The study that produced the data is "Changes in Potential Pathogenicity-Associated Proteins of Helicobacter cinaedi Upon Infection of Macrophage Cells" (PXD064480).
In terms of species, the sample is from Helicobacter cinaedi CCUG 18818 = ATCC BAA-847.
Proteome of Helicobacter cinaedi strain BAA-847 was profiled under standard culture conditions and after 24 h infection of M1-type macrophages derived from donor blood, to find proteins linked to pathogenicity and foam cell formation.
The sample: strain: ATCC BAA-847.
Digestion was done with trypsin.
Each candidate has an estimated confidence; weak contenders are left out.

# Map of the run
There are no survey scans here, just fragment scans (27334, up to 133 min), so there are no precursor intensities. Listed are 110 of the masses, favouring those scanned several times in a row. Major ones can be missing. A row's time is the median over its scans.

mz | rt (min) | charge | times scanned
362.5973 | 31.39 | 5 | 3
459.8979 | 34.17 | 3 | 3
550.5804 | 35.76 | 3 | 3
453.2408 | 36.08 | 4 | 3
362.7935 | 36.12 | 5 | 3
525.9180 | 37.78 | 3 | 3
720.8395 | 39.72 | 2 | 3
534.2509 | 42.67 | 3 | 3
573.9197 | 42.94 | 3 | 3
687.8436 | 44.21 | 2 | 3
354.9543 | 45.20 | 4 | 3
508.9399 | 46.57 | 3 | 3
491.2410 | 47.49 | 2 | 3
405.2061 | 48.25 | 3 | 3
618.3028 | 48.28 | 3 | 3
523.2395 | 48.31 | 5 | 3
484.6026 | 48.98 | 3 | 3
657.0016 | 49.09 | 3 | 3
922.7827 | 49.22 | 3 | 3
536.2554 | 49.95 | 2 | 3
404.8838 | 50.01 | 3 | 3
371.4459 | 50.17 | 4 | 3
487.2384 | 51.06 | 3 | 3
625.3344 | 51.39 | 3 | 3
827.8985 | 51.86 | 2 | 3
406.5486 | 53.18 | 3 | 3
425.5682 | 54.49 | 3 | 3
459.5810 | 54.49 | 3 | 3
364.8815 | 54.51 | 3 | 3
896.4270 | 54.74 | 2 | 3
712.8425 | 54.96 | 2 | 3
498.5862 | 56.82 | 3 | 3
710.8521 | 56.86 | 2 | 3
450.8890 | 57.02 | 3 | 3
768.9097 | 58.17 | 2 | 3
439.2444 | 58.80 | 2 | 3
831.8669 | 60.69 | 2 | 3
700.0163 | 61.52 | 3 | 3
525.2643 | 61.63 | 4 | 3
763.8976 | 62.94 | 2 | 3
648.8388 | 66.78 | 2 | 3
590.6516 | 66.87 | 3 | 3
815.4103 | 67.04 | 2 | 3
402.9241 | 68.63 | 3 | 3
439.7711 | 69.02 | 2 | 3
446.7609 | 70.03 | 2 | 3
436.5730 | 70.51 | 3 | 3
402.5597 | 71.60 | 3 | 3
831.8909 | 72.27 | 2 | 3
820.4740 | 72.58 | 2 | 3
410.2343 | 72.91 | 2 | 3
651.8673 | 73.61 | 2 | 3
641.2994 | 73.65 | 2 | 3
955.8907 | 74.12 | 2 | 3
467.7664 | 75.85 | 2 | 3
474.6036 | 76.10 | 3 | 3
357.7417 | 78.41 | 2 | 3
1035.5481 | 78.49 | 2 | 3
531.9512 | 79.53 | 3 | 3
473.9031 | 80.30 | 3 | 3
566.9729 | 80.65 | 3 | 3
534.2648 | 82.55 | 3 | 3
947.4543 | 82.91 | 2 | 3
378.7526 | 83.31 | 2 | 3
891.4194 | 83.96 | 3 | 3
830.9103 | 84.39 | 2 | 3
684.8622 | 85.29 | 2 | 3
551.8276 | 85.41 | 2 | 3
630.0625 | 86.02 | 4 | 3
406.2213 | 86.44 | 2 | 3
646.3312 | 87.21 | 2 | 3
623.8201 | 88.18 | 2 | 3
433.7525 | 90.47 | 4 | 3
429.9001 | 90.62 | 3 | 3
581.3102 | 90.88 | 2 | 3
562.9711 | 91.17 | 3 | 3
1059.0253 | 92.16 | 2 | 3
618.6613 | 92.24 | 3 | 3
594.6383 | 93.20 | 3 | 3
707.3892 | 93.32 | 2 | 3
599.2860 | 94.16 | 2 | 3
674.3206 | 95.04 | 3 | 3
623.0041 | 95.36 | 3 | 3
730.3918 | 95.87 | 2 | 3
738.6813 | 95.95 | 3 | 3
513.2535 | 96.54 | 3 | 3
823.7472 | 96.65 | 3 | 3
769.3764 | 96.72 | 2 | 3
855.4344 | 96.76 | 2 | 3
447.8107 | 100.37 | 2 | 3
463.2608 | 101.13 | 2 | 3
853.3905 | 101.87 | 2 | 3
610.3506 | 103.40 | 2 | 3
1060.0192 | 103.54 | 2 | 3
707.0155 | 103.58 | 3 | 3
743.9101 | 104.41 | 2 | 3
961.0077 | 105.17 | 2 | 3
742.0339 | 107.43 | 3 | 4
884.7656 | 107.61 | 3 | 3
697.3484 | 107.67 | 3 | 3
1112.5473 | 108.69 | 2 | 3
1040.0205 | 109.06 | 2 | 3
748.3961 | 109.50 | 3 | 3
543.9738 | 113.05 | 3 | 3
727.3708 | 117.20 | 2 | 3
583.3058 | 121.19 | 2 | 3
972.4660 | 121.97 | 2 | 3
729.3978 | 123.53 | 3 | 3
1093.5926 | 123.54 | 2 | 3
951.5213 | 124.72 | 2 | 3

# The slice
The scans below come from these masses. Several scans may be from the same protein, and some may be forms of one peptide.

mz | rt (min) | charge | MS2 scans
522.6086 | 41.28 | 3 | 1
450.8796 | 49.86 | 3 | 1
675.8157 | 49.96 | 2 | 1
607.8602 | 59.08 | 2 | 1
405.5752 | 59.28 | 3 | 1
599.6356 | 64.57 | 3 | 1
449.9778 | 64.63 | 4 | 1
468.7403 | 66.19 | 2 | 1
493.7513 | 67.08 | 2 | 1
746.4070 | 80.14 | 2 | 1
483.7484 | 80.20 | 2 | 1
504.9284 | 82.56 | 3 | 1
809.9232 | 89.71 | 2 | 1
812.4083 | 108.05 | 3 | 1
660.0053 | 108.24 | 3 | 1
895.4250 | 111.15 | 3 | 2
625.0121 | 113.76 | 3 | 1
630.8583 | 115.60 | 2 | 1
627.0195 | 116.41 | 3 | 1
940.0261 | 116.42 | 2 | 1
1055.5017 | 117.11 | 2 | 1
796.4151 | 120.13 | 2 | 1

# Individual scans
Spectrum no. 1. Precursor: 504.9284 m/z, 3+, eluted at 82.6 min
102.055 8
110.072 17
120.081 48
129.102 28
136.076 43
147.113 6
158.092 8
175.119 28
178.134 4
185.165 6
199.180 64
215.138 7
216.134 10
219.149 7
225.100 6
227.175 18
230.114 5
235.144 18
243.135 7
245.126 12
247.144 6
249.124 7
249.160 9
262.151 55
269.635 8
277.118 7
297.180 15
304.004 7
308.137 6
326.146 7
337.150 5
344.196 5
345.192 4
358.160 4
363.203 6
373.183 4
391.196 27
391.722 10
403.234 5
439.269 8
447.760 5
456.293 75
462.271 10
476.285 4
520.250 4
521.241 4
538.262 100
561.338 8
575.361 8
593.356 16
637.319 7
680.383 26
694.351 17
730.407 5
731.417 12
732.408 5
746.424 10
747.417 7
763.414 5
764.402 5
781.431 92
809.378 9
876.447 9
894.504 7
Putative peptide: SKFVLEDGVFESR (confidence 0.99)
Labelled peaks: 538.262 [y4], 262.151 [y2], 120.081 [imm F], 175.119 [y1], 391.196 [y3], 694.351 [y6], 245.126 [y2-NH3], 462.271 [b4], 216.134 [b2], 809.378 [y7], 876.447 [b8], 269.635 [y4^2+], 575.361 [b5], 102.055 [imm E], 158.092 [y1-NH3], 363.203 [b3], 373.183 [y3-H2O], 345.192 [b3-H2O], 520.250 [y4-H2O], 521.241 [y4-NH3], 358.160 [int(LED)]

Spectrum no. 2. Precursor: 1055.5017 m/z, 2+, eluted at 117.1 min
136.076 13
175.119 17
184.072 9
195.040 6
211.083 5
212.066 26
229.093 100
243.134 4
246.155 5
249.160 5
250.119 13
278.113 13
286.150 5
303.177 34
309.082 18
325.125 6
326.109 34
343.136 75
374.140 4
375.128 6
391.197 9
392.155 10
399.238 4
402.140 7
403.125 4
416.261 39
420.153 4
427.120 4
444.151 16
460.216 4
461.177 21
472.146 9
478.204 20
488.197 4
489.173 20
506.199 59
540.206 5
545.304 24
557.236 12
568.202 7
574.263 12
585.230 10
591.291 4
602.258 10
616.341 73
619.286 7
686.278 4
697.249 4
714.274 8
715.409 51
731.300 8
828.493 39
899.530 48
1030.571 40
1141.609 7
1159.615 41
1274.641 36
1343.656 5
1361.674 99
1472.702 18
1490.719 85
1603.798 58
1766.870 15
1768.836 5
Putative peptide: unassigned

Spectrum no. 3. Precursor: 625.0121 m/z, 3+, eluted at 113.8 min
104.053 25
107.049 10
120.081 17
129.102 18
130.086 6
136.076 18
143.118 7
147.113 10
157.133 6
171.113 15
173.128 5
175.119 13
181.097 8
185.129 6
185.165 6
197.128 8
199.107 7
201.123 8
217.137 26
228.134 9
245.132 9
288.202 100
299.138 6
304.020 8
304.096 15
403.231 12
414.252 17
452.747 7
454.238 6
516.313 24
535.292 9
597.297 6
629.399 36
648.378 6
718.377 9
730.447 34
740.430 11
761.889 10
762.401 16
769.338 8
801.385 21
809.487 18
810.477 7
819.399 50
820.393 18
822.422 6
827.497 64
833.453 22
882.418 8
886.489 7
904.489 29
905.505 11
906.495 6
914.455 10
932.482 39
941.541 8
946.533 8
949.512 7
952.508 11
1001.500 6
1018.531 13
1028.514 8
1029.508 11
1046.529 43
Putative peptide: ESLREFGLNPTLLDLR (confidence 0.99)
Labelled peaks: 288.202 [y2], 827.497 [y7], 819.399 [b7], 1046.529 [b9], 932.482 [b8], 629.399 [y5], 730.447 [y6], 904.489 [a8], 516.313 [y4], 801.385 [b7-H2O], 809.487 [y7-H2O], 120.081 [imm F], 414.252 [y7^2+], 171.113 [int(GL)], 175.119 [y1], 1018.531 [a9], 403.231 [y3], 1029.508 [b9-NH3], 228.134 [int(LN)], 181.097 [int(PT-H2O)], 1028.514 [b9-H2O], 941.541 [y8], 201.123 [int(SL)], 199.107 [int(PT)], 810.477 [y7-NH3], 143.118 [int(GL-CO)], 597.297 [b5-H2O], 173.128 [int(SL-CO)]

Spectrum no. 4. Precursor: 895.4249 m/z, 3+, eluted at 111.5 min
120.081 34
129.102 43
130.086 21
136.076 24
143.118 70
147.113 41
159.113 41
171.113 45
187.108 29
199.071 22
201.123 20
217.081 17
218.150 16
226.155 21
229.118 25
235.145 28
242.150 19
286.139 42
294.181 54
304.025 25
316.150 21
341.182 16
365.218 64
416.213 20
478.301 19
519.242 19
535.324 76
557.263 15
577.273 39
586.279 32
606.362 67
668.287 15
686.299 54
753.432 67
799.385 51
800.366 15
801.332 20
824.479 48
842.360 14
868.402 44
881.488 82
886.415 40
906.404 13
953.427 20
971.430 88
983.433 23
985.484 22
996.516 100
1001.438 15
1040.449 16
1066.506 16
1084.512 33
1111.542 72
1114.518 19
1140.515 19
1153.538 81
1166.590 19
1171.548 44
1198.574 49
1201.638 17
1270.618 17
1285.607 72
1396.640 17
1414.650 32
Putative peptide: none found

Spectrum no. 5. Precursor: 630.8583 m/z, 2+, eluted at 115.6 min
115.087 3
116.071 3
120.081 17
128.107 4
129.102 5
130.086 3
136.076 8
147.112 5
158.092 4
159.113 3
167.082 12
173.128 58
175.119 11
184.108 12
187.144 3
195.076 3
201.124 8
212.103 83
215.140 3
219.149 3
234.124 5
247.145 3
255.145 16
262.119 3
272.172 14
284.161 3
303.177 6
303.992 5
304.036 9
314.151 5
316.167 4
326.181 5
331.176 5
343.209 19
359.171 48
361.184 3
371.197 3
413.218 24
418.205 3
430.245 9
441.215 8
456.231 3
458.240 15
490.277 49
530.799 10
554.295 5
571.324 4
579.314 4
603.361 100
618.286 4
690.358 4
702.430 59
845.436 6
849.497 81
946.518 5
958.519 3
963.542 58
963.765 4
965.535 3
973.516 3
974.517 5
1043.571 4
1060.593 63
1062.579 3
Putative peptide: SIPNFVLFAPR (confidence 0.99)
Labelled peaks: 603.361 [y5], 212.103 [int(PN)], 849.497 [y7], 1060.593 [y9], 702.430 [y6], 173.128 [a2], 963.542 [y8], 490.277 [y4], 359.171 [int(PNF)], 343.209 [y3], 120.081 [imm F], 255.145 [y2-NH3], 458.240 [int(PNFV)], 272.172 [y2], 184.108 [int(PN-CO)], 175.119 [y1], 530.799 [y9^2+], 201.124 [b2], 326.181 [y3-NH3], 234.124 [int(NF-CO)], 946.518 [y8-NH3], 158.092 [y1-NH3], 571.324 [int(PNFVL)], 1043.571 [y9-NH3], 316.167 [int(FAP)], 361.184 [int(NFV)], 262.119 [int(NF)], 219.149 [int(FV-CO)], 247.145 [int(FV)]

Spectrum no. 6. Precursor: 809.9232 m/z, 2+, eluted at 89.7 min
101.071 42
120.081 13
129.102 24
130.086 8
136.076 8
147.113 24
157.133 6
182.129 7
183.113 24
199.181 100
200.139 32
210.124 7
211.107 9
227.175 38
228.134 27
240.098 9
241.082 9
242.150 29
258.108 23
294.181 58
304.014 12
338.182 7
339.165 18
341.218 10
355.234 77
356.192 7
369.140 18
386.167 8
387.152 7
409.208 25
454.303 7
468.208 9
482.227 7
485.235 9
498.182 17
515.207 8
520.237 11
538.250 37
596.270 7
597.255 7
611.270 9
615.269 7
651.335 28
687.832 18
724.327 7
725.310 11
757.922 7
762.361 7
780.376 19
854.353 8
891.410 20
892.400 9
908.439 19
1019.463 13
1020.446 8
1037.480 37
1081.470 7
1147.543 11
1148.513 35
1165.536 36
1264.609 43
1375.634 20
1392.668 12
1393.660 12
Putative peptide: IIQVQEQEIEDFK (confidence 0.99)
Labelled peaks: 199.181 [a2], 355.234 [b3], 294.181 [y2], 1264.609 [y10], 101.071 [imm Q], 227.175 [b2], 1037.480 [y8], 538.250 [y4], 1165.536 [y9], 1148.513 [y9-NH3], 200.139 [int(QV-CO)], 242.150 [int(IQ)], 651.335 [y5], 228.134 [int(QV)], 409.208 [y3], 129.102 [y1-H2O], 147.113 [y1], 258.108 [int(QE)], 891.410 [y7-NH3], 1375.634 [y11-NH3], 908.439 [y7], 780.376 [y6], 687.832 [y11-H2O^2+], 369.140 [int(EQE-H2O)], 1019.463 [y8-H2O], 120.081 [imm F], 1393.660 [y11 isotope], 1392.668 [y11], 520.237 [y4-H2O], 341.218 [int(IQV)], 240.098 [int(QE-H2O)], 485.235 [int(QVQE)], 130.086 [y1-NH3], 1020.446 [y8-NH3], 515.207 [int(QEQE)], 386.167 [int(QEQ)], 454.303 [b4], 356.192 [int(QVQ)], 762.361 [y6-H2O], 387.152 [int(EQE)]

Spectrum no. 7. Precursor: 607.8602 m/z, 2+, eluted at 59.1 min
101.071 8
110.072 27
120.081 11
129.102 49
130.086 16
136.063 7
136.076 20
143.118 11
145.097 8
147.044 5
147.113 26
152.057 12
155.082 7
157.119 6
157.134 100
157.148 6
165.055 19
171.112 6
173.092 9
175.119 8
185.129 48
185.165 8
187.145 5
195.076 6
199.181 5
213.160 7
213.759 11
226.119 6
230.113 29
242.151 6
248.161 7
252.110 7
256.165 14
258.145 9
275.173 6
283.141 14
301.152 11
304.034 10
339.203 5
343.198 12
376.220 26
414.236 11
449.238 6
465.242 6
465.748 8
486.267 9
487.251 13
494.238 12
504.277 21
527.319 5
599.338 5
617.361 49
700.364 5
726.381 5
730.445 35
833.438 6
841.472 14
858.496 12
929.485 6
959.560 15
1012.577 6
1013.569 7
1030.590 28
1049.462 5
Putative peptide: AIATQIIQTQK (confidence 0.99)
Labelled peaks: 157.134 [a2], 129.102 [y1-H2O], 617.361 [y5], 185.129 [b2], 730.445 [y6], 230.113 [int(TQ)], 1030.590 [y9], 376.220 [y3], 147.113 [y1], 504.277 [y4], 130.086 [y1-NH3], 959.560 [y8], 283.141 [int(ATQ-H2O)], 841.472 [y7-NH3], 256.165 [b3], 487.251 [y4-NH3], 858.496 [y7], 343.198 [int(TQI)], 301.152 [int(ATQ)], 414.236 [int(IATQ)], 486.267 [y4-H2O], 258.145 [y2-NH3], 173.092 [int(AT)], 101.071 [imm Q], 145.097 [int(AT-CO)], 1013.569 [y9-NH3], 155.082 [int(AT-H2O)], 242.151 [int(QI)], 1012.577 [y9-H2O], 275.173 [y2], 339.203 [b4-H2O]

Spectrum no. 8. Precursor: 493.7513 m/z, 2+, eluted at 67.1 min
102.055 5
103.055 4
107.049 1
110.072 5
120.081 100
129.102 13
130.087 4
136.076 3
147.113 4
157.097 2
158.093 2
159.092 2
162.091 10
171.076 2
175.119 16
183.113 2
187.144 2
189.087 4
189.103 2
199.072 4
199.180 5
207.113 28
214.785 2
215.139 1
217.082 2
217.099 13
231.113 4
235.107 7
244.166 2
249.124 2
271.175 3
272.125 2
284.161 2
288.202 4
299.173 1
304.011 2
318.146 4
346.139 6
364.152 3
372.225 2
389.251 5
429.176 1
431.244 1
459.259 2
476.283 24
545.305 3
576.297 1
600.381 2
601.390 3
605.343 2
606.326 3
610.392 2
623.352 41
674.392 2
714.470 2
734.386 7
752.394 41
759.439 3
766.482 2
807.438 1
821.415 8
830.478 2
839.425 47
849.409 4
Putative peptide: FSEFSTLR (confidence 0.99)
Labelled peaks: 120.081 [imm F], 839.425 [y7], 752.394 [y6], 623.352 [y5], 207.113 [a2], 476.283 [y4], 175.119 [y1], 217.099 [b2-H2O], 821.415 [y7-H2O], 235.107 [b2], 734.386 [y6-H2O], 346.139 [b3-H2O], 389.251 [y3], 102.055 [imm E], 189.087 [int(ST)], 288.202 [y2], 199.072 [int(SE-H2O)], 271.175 [y2-NH3], 364.152 [b3], 606.326 [y5-NH3], 158.093 [y1-NH3], 372.225 [y3-NH3], 187.144 [int(TL-CO)], 605.343 [y5-H2O], 217.082 [int(SE)], 459.259 [y4-NH3], 171.076 [int(ST-H2O)], 215.139 [int(TL)]

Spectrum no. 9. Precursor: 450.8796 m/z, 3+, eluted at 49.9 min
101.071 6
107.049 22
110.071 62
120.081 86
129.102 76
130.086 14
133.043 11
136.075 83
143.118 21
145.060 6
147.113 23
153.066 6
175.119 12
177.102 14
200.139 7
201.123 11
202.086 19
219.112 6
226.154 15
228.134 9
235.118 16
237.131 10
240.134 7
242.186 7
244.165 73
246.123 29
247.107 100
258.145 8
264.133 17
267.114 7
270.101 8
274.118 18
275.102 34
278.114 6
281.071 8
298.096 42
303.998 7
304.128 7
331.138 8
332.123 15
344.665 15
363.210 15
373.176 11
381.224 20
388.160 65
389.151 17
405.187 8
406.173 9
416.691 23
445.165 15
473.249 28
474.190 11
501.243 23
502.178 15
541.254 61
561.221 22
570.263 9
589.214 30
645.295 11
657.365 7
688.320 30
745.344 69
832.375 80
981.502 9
Putative peptide: QYGGISGFC(cam)HPK (confidence 0.99)
Labelled peaks: 120.081 [imm F], 136.075 [imm Y], 832.375 [y7], 129.102 [y1-H2O], 244.165 [y2], 745.344 [y6], 388.160 [b4-H2O], 110.071 [imm H], 541.254 [y4], 298.096 [int(C(cam)H)], 275.102 [b2-NH3], 688.320 [y5], 416.691 [y7^2+], 501.243 [b5-H2O], 147.113 [y1], 381.224 [y3], 274.118 [b2-H2O], 264.133 [a2], 235.118 [int(HP)], 445.165 [int(FC(cam)H)], 344.665 [y5^2+], 226.154 [y2-H2O], 332.123 [b3-NH3], 130.086 [y1-NH3], 201.123 [int(IS)], 373.176 [y6^2+], 133.043 [imm C(cam)], 645.295 [b7-H2O], 406.173 [b4], 228.134 [int(GGI)], 258.145 [int(GIS)], 270.101 [int(C(cam)H-CO)], 331.138 [b3-H2O], 240.134 [int(GIS-H2O)], 145.060 [int(SG)], 101.071 [a1], 278.114 [int(YGG)]

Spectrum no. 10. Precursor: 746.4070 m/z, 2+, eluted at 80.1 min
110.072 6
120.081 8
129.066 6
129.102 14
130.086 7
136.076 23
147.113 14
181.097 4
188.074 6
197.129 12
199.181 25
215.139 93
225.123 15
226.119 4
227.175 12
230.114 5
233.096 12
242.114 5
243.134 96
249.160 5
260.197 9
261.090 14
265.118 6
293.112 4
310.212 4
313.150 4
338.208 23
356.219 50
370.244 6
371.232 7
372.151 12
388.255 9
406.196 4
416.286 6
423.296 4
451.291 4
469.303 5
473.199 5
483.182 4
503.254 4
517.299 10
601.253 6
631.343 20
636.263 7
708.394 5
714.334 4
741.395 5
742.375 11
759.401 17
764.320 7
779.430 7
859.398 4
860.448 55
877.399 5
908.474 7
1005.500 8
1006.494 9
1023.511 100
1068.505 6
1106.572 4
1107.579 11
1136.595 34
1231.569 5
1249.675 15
Putative peptide: EILIYTQNEQIK (confidence 0.99)
Labelled peaks: 1023.511 [y8], 243.134 [b2], 215.139 [a2], 860.448 [y7], 356.219 [b3], 1136.595 [y9], 199.181 [int(IL-CO)], 136.076 [imm Y], 338.208 [b3-H2O], 631.343 [y5], 759.401 [y6], 225.123 [b2-H2O], 1249.675 [y10], 129.102 [y1-H2O], 147.113 [y1], 372.151 [int(QNE)], 227.175 [int(IL)], 742.375 [y6-NH3], 517.299 [y4], 388.255 [y3], 1006.494 [y8-H2O isotope], 260.197 [y2], 1005.500 [y8-H2O], 130.086 [y1-NH3], 371.232 [y3-NH3], 370.244 [y3-H2O], 265.118 [int(YT)], 469.303 [b4], 473.199 [int(TQNE)], 741.395 [y6-H2O], 230.114 [int(TQ)], 451.291 [b4-H2O], 503.254 [y8-H2O^2+]

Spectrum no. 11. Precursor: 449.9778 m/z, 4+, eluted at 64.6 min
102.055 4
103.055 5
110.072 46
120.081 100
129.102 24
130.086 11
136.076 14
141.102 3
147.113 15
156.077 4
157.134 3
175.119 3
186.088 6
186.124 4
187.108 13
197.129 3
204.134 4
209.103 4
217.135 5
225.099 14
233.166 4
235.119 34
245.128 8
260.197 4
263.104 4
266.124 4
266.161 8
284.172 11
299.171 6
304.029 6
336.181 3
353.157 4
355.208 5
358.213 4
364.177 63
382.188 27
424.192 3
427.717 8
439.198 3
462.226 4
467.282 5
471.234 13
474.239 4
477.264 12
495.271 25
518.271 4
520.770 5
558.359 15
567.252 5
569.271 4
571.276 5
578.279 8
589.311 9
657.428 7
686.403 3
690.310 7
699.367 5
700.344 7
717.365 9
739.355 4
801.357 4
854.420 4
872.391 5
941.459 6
Putative peptide: HPFIFDVSHQAYAHK (confidence 0.99)
Labelled peaks: 120.081 [imm F], 364.177 [b3-H2O], 110.072 [imm H], 235.119 [b2], 382.188 [b3], 495.271 [b4], 129.102 [y1-H2O], 147.113 [y1], 136.076 [imm Y], 225.099 [int(SH)], 471.234 [y8^2+], 187.108 [int(VS)], 477.264 [b4-H2O], 130.086 [y1-NH3], 284.172 [y2], 717.365 [y6], 589.311 [y5], 578.279 [y10^2+], 427.717 [y7^2+], 245.128 [int(PF)], 266.161 [y2-H2O], 700.344 [y6-NH3], 941.459 [y8], 217.135 [int(PF-CO)], 520.770 [y9^2+], 355.208 [y3], 854.420 [y7], 518.271 [y4], 353.157 [int(SHQ)], 569.271 [y10-H2O^2+], 358.213 [int(PFI)], 263.104 [int(FD)], 209.103 [int(AH)], 739.355 [b6-H2O], 266.124 [int(HQ)], 462.226 [y8-H2O^2+], 424.192 [int(SHQA)]

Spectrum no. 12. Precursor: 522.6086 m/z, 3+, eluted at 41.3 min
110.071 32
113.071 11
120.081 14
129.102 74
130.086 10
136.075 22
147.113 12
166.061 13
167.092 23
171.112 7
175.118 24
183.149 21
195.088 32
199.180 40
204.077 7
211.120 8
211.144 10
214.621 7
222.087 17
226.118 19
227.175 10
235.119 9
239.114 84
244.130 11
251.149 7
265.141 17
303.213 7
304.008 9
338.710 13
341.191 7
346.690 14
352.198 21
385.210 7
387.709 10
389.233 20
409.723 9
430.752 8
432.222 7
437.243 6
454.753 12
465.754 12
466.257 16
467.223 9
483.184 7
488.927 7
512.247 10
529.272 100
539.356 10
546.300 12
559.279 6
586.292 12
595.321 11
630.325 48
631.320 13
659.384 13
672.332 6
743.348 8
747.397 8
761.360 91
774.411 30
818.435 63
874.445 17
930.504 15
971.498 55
Putative peptide: THLDKPIMTPQER (confidence 0.99)
Labelled peaks: 529.272 [y4], 761.360 [y6], 239.114 [b2], 971.498 [y8], 630.325 [y5], 110.071 [imm H], 175.118 [y1], 183.149 [int(PI-CO)], 352.198 [b3], 226.118 [int(PQ)], 265.141 [y4^2+], 874.445 [y7], 346.690 [b6^2+], 595.321 [b5], 244.130 [int(DK)], 512.247 [y4-NH3], 211.144 [int(PI)], 467.223 [b4], 743.348 [y6-H2O], 211.120 [a2], 251.149 [int(HL)], 432.222 [y3], 488.927 [y12^3+]

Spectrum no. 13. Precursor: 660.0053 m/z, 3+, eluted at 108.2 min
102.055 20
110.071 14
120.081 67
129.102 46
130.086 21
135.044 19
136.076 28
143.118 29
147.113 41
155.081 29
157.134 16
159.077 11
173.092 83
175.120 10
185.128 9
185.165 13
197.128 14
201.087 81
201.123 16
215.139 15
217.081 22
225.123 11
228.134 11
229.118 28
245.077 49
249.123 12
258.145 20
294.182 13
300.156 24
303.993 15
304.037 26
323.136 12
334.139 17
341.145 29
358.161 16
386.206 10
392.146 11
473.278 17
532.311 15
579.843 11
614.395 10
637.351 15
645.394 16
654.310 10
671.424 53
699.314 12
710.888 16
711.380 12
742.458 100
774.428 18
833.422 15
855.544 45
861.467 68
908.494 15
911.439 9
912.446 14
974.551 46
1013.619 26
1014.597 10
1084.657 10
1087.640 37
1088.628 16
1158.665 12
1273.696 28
Putative peptide: AEIDEFN(deam)AIISELKEQK (confidence 0.99)
Labelled peaks: 173.092 [a2], 201.087 [b2], 861.467 [y7], 120.081 [imm F], 129.102 [y1-H2O], 974.551 [y8], 147.113 [y1], 1087.640 [y9], 1273.696 [y11], 300.156 [int(N(deam)AI)], 130.086 [y1-NH3], 258.145 [y2-NH3], 102.055 [imm E], 774.428 [y6], 334.139 [int(FN(deam)A)], 645.394 [y5], 710.888 [y12^2+], 358.161 [int(EID)], 532.311 [y4], 637.351 [y11^2+], 1158.665 [y10], 579.843 [y10^2+], 392.146 [int(DEF)], 386.206 [y3-H2O]

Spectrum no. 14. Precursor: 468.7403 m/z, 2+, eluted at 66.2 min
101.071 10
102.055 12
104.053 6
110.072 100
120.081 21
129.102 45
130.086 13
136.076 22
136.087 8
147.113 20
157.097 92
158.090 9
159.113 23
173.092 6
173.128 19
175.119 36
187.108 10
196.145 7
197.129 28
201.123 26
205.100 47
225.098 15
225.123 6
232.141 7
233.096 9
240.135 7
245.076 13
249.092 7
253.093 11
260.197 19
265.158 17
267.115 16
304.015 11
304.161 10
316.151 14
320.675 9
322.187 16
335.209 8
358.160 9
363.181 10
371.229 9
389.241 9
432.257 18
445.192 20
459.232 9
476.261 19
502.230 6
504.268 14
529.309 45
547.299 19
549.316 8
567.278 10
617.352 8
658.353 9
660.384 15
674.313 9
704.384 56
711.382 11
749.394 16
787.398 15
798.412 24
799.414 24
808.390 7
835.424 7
Putative peptide: TMSLDELK (confidence 0.99)
Labelled peaks: 704.384 [y6], 205.100 [a2], 129.102 [y1-H2O], 147.113 [y1], 260.197 [y2], 504.268 [y4], 130.086 [y1-NH3], 102.055 [imm E], 389.241 [y3], 233.096 [b2], 371.229 [y3-H2O], 617.352 [y5], 835.424 [y7], 104.053 [imm M]
Likely interfering peptide: QLDIDHYSLEEPKER (4+, m/z 468.73): 175.119 [y1], 304.161 [y2], 432.257 [y3], 529.309 [y4], 658.353 [y5], 787.398 [y6]

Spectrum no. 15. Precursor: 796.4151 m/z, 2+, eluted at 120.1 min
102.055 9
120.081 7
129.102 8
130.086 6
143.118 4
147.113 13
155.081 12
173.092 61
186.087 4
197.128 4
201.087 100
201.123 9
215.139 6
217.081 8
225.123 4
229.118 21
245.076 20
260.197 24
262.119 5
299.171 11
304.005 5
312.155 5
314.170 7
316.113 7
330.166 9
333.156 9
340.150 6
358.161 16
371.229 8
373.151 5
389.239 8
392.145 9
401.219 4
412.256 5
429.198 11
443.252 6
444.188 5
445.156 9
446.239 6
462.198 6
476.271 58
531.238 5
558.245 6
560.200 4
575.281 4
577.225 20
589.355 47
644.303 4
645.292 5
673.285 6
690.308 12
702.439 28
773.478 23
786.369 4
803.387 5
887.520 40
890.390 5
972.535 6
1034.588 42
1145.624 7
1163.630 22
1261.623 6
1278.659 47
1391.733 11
Against scan 13, this peptide measures about 386.18 Da lighter. Recurring here: scan 13's b2 and y1. Shifted by that mass: scan 13's y11 to 887.520 (y8 here).
Putative peptide: AEIDEFNAIISELK (confidence 0.99)
Labelled peaks: 201.087 [b2], 173.092 [a2], 476.271 [y4], 589.355 [y5], 1278.659 [y11], 1034.588 [y9], 887.520 [y8], 702.439 [y6], 260.197 [y2], 773.478 [y7], 1163.630 [y10], 229.118 [int(ID)], 245.076 [int(DE)], 358.161 [int(EID)], 147.113 [y1], 299.171 [int(NAI)], 429.198 [b4], 1391.733 [y12], 102.055 [imm E], 201.123 [int(IS)], 392.145 [int(DEF)], 330.166 [int(ISE)], 333.156 [int(FNA)], 217.081 [int(SE)], 129.102 [y1-H2O], 371.229 [y3-H2O], 389.239 [y3], 120.081 [imm F], 1145.624 [y10-H2O], 314.170 [b3], 1261.623 [y11-NH3], 446.239 [int(FNAI)], 130.086 [y1-NH3], 558.245 [b5], 340.150 [int(EID-H2O)], 462.198 [int(EFNA)], 443.252 [int(IISE)], 262.119 [int(FN)], 312.155 [int(ISE-H2O)], 890.390 [b8], 412.256 [int(NAII)], 186.087 [int(NA)]

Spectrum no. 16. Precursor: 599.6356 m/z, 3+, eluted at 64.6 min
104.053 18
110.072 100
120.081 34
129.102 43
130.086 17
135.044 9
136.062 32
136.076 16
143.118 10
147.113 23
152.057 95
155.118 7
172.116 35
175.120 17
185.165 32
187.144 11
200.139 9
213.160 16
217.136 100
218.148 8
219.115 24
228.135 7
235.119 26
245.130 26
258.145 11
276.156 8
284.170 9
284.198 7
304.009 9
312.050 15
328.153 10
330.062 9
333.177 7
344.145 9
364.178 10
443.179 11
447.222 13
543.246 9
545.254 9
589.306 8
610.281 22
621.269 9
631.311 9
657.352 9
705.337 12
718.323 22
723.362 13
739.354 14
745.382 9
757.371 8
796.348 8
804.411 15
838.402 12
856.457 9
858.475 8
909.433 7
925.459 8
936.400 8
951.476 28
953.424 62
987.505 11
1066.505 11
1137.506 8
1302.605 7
Same neutral mass as scan 11, in a different charge state and at about the same time. Shared peaks include that scan's b2, y1, y2 and y5.
Putative peptide: HPFIFDVSHQAYAHK (confidence 0.90)
Labelled peaks: 110.072 [imm H], 129.102 [y1-H2O], 120.081 [imm F], 235.119 [b2], 147.113 [y1], 130.086 [y1-NH3], 136.076 [imm Y], 739.354 [b6-H2O], 364.178 [b3-H2O], 631.311 [b11-H2O^2+], 284.170 [y2], 925.459 [b8-H2O], 589.306 [y5], 757.371 [b6], 1302.605 [y11]

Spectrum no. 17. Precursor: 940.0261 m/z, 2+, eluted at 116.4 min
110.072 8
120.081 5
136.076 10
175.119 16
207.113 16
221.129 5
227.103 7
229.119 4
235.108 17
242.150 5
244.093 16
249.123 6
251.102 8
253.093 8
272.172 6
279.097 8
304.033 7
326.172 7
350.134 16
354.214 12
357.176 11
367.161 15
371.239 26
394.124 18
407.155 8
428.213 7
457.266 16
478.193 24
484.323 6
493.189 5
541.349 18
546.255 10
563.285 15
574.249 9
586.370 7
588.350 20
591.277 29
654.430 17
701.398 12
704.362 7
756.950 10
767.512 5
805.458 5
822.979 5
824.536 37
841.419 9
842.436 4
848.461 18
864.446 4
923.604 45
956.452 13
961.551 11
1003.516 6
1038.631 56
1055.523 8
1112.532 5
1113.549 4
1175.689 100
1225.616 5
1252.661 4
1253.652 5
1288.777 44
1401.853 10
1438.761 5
Putative peptide: AYDQLIHDVGILGLPVR (confidence 0.99)
Labelled peaks: 1175.689 [y11], 1038.631 [y10], 923.604 [y9], 1288.777 [y12], 824.536 [y8], 591.277 [b5], 371.239 [y3], 478.193 [b4], 588.350 [y11^2+], 541.349 [y5], 235.108 [b2], 654.430 [y6], 350.134 [b3], 175.119 [y1], 244.093 [int(DQ)], 207.113 [a2], 563.285 [a5], 956.452 [b8], 354.214 [y3-NH3], 357.176 [int(DQL)], 1401.853 [y13], 756.950 [y14-NH3^2+], 136.076 [imm Y], 574.249 [b5-NH3], 841.419 [b7], 253.093 [int(HD)], 110.072 [imm H], 279.097 [int(YD)], 251.102 [int(YD-CO)], 407.155 [int(YDQ)], 1055.523 [b9], 704.362 [b6], 484.323 [y4], 822.979 [y15^2+], 767.512 [y7], 1112.532 [b10], 1225.616 [b11], 242.150 [int(QL)]

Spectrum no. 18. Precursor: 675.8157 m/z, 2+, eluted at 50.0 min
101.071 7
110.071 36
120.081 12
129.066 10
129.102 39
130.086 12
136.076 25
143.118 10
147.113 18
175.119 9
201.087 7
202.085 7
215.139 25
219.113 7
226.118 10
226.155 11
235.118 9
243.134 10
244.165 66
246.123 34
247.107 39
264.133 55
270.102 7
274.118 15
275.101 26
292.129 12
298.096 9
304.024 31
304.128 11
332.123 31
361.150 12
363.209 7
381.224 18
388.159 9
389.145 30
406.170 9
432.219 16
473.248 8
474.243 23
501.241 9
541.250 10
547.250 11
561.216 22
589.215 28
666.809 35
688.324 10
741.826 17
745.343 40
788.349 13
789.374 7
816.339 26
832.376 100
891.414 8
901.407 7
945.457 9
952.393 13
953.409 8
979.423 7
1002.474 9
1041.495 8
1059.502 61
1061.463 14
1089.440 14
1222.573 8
Same neutral mass as scan 9, at another charge and at about the same time. The peaks in common include scan 9's b4, y1, y2, y3, y4, y5, y6 and y7.
Putative peptide: QYGGISGFC(cam)HPK (confidence 0.99)
Labelled peaks: 832.376 [y7], 244.165 [y2], 1059.502 [y10], 264.133 [a2], 745.343 [y6], 129.102 [y1-H2O], 110.071 [imm H], 666.809 [parent-H2O^2+], 332.123 [b3-NH3], 389.145 [b4-NH3], 275.101 [b2-NH3], 136.076 [imm Y], 381.224 [y3], 147.113 [y1], 274.118 [b2-H2O], 952.393 [b9-H2O], 292.129 [b2], 120.081 [imm F], 130.086 [y1-NH3], 226.155 [y2-H2O], 541.250 [y4], 688.324 [y5], 945.457 [y8], 388.159 [b4-H2O], 501.241 [b5-H2O], 1002.474 [y9], 235.118 [int(HP)], 406.170 [b4], 298.096 [int(C(cam)H)], 1222.573 [y11], 1041.495 [y10-H2O], 101.071 [a1], 270.102 [int(C(cam)H-CO)]

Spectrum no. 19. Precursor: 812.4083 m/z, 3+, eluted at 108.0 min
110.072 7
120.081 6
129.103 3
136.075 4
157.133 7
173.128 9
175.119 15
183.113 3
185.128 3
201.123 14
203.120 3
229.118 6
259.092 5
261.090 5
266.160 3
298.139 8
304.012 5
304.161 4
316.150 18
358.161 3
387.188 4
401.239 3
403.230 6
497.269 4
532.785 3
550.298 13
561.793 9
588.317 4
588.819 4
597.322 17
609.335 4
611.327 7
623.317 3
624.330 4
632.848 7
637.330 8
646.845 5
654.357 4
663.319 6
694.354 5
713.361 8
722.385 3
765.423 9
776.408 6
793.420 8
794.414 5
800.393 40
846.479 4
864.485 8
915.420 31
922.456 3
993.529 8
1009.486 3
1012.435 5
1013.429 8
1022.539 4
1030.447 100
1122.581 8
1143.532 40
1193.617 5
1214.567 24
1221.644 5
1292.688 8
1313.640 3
Putative peptide: unidentified

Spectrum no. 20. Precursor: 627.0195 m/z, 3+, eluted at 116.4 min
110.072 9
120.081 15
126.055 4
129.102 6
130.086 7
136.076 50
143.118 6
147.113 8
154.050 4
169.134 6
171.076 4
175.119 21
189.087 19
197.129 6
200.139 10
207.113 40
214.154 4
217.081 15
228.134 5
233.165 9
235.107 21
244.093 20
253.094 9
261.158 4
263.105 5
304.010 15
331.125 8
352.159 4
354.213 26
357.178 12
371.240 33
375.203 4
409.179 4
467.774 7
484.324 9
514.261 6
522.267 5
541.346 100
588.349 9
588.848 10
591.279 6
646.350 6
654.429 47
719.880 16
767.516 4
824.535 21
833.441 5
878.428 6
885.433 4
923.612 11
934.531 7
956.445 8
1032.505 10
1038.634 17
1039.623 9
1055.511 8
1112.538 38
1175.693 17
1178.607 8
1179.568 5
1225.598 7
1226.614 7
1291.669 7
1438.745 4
Same neutral mass as scan 17, at another charge and at about the same time. Shared peaks include scan 17's y5, y6, y7, y8, y9, y10, y11 and y11^2+.
Putative peptide: AYDQLIHDVGILGLPVR (confidence 0.99)
Labelled peaks: 541.346 [y5], 136.076 [imm Y], 654.429 [y6], 207.113 [a2], 1112.538 [b10], 371.240 [y3], 354.213 [y3-NH3], 235.107 [b2], 824.535 [y8], 175.119 [y1], 244.093 [int(DQ)], 1038.634 [y10], 1175.693 [y11], 357.178 [int(DQL)], 923.612 [y9], 588.848 [y11^2+ isotope], 588.349 [y11^2+], 110.072 [imm H], 253.094 [int(HD)], 484.324 [y4], 1055.511 [b9], 956.445 [b8], 197.129 [int(PV)], 169.134 [int(PV-CO)], 591.279 [b5], 352.159 [int(HDV)], 767.516 [y7]

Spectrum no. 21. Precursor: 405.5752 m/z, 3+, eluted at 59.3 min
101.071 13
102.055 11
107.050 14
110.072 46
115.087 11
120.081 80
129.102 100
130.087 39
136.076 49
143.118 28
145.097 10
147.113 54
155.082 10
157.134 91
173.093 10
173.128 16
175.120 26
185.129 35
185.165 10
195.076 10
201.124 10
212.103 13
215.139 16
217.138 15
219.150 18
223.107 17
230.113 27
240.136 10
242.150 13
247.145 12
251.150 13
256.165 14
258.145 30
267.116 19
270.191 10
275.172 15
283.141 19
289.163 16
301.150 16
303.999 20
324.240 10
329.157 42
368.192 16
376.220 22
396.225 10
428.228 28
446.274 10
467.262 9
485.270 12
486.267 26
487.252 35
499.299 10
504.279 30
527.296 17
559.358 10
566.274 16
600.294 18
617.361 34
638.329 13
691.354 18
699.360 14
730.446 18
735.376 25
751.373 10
The same neutral mass as scan 7, in a different charge state and at about the same time. Recurring here: that scan's b2, b3, y1, y2, y3, y4, y5 and y6.
Putative peptide: AIATQIIQTQK (confidence 0.99)
Labelled peaks: 129.102 [y1-H2O], 157.134 [a2], 147.113 [y1], 130.087 [y1-NH3], 185.129 [b2], 487.252 [y4-NH3], 617.361 [y5], 258.145 [y2-NH3], 504.279 [y4], 486.267 [y4-H2O], 376.220 [y3], 283.141 [int(ATQ-H2O)], 730.446 [y6], 301.150 [int(ATQ)], 275.172 [y2], 256.165 [b3], 101.071 [imm Q], 485.270 [b5], 467.262 [b5-H2O]

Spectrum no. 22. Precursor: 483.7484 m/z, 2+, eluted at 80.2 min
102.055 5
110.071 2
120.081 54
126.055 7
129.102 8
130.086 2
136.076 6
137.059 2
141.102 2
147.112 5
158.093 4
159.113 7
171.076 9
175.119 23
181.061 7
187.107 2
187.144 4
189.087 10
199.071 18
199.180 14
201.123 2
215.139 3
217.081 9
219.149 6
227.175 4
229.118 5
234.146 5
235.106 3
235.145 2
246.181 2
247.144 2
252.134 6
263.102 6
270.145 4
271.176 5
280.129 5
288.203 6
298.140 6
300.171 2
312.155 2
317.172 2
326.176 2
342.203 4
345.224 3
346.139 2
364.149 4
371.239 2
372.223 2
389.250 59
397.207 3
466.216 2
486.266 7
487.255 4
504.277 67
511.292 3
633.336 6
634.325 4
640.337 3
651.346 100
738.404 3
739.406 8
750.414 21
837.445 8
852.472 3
Putative peptide: ESVFDTLR (confidence 0.99)
Labelled peaks: 651.346 [y5], 504.277 [y4], 389.250 [y3], 120.081 [imm F], 175.119 [y1], 750.414 [y6], 199.071 [b2-H2O], 189.087 [a2], 217.081 [b2], 837.445 [y7], 486.266 [y4-H2O], 159.113 [int(SV-CO)], 288.203 [y2], 298.140 [b3-H2O], 263.102 [int(FD)], 633.336 [y5-H2O], 219.149 [int(VF-CO)], 271.176 [y2-NH3], 102.055 [a1], 487.255 [y4-NH3], 634.325 [y5-NH3], 364.149 [int(FDT)], 158.093 [y1-NH3], 187.144 [int(TL-CO)], 215.139 [int(TL)], 235.106 [int(FD-CO)], 326.176 [y5^2+], 372.223 [y3-NH3], 346.139 [int(FDT-H2O)], 317.172 [y5-H2O^2+], 187.107 [int(SV)], 371.239 [y3-H2O], 247.144 [int(VF)]

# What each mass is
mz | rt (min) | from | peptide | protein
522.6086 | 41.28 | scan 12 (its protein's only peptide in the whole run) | THLDKPIMTPQER | Methyltransferase domain protein (A0ABN0BBJ0) (rests on one peptide)
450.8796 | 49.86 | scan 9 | QYGGISGFC(cam)HPK | dxs
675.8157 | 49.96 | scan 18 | QYGGISGFC(cam)HPK | dxs
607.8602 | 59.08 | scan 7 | AIATQIIQTQK | DUF305 domain-containing protein (A0AAI8MNU9)
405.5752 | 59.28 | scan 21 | AIATQIIQTQK | DUF305 domain-containing protein (A0AAI8MNU9)
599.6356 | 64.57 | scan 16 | HPFIFDVSHQAYAHK | dxs
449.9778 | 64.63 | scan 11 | HPFIFDVSHQAYAHK | dxs
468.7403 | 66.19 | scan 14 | TMSLDELK | dxs
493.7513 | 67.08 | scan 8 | FSEFSTLR | dxs
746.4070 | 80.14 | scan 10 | EILIYTQNEQIK | DUF305 domain-containing protein (A0AAI8MNU9)
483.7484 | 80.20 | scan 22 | ESVFDTLR | dxs
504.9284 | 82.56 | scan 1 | SKFVLEDGVFESR | dxs
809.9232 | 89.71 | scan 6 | IIQVQEQEIEDFK | DUF305 domain-containing protein (A0AAI8MNU9)
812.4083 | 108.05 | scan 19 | no label | -
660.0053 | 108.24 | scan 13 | AEIDEFN(deam)AIISELKEQK | DUF305 domain-containing protein (A0AAI8MNU9)
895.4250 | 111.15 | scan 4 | no label | -
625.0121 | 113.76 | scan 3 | ESLREFGLNPTLLDLR | dxs
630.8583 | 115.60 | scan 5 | SIPNFVLFAPR | dxs
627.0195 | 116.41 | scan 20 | AYDQLIHDVGILGLPVR | dxs
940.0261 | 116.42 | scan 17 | AYDQLIHDVGILGLPVR | dxs
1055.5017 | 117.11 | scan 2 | no label | -
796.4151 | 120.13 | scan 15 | AEIDEFNAIISELK | DUF305 domain-containing protein (A0AAI8MNU9)

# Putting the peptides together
- Scans 1, 3, 5, 8, 9, 11, 14, 16, 17, 18, 20 and 22: 9 peptides of 1-deoxy-D-xylulose-5-phosphate synthase (dxs, A0AAI8ML58). These scans cover residues 27-42, 85-99, 105-124, 410-426, 453-463, 490-502 and 535-550 of its 639 residues.
- Scans 6, 7, 10, 13, 15 and 21: 5 peptides of DUF305 domain-containing protein (HCBAA847_1819, A0AAI8MNU9). These scans cover residues 102-129, 185-196 and 202-214 of its 221 residues.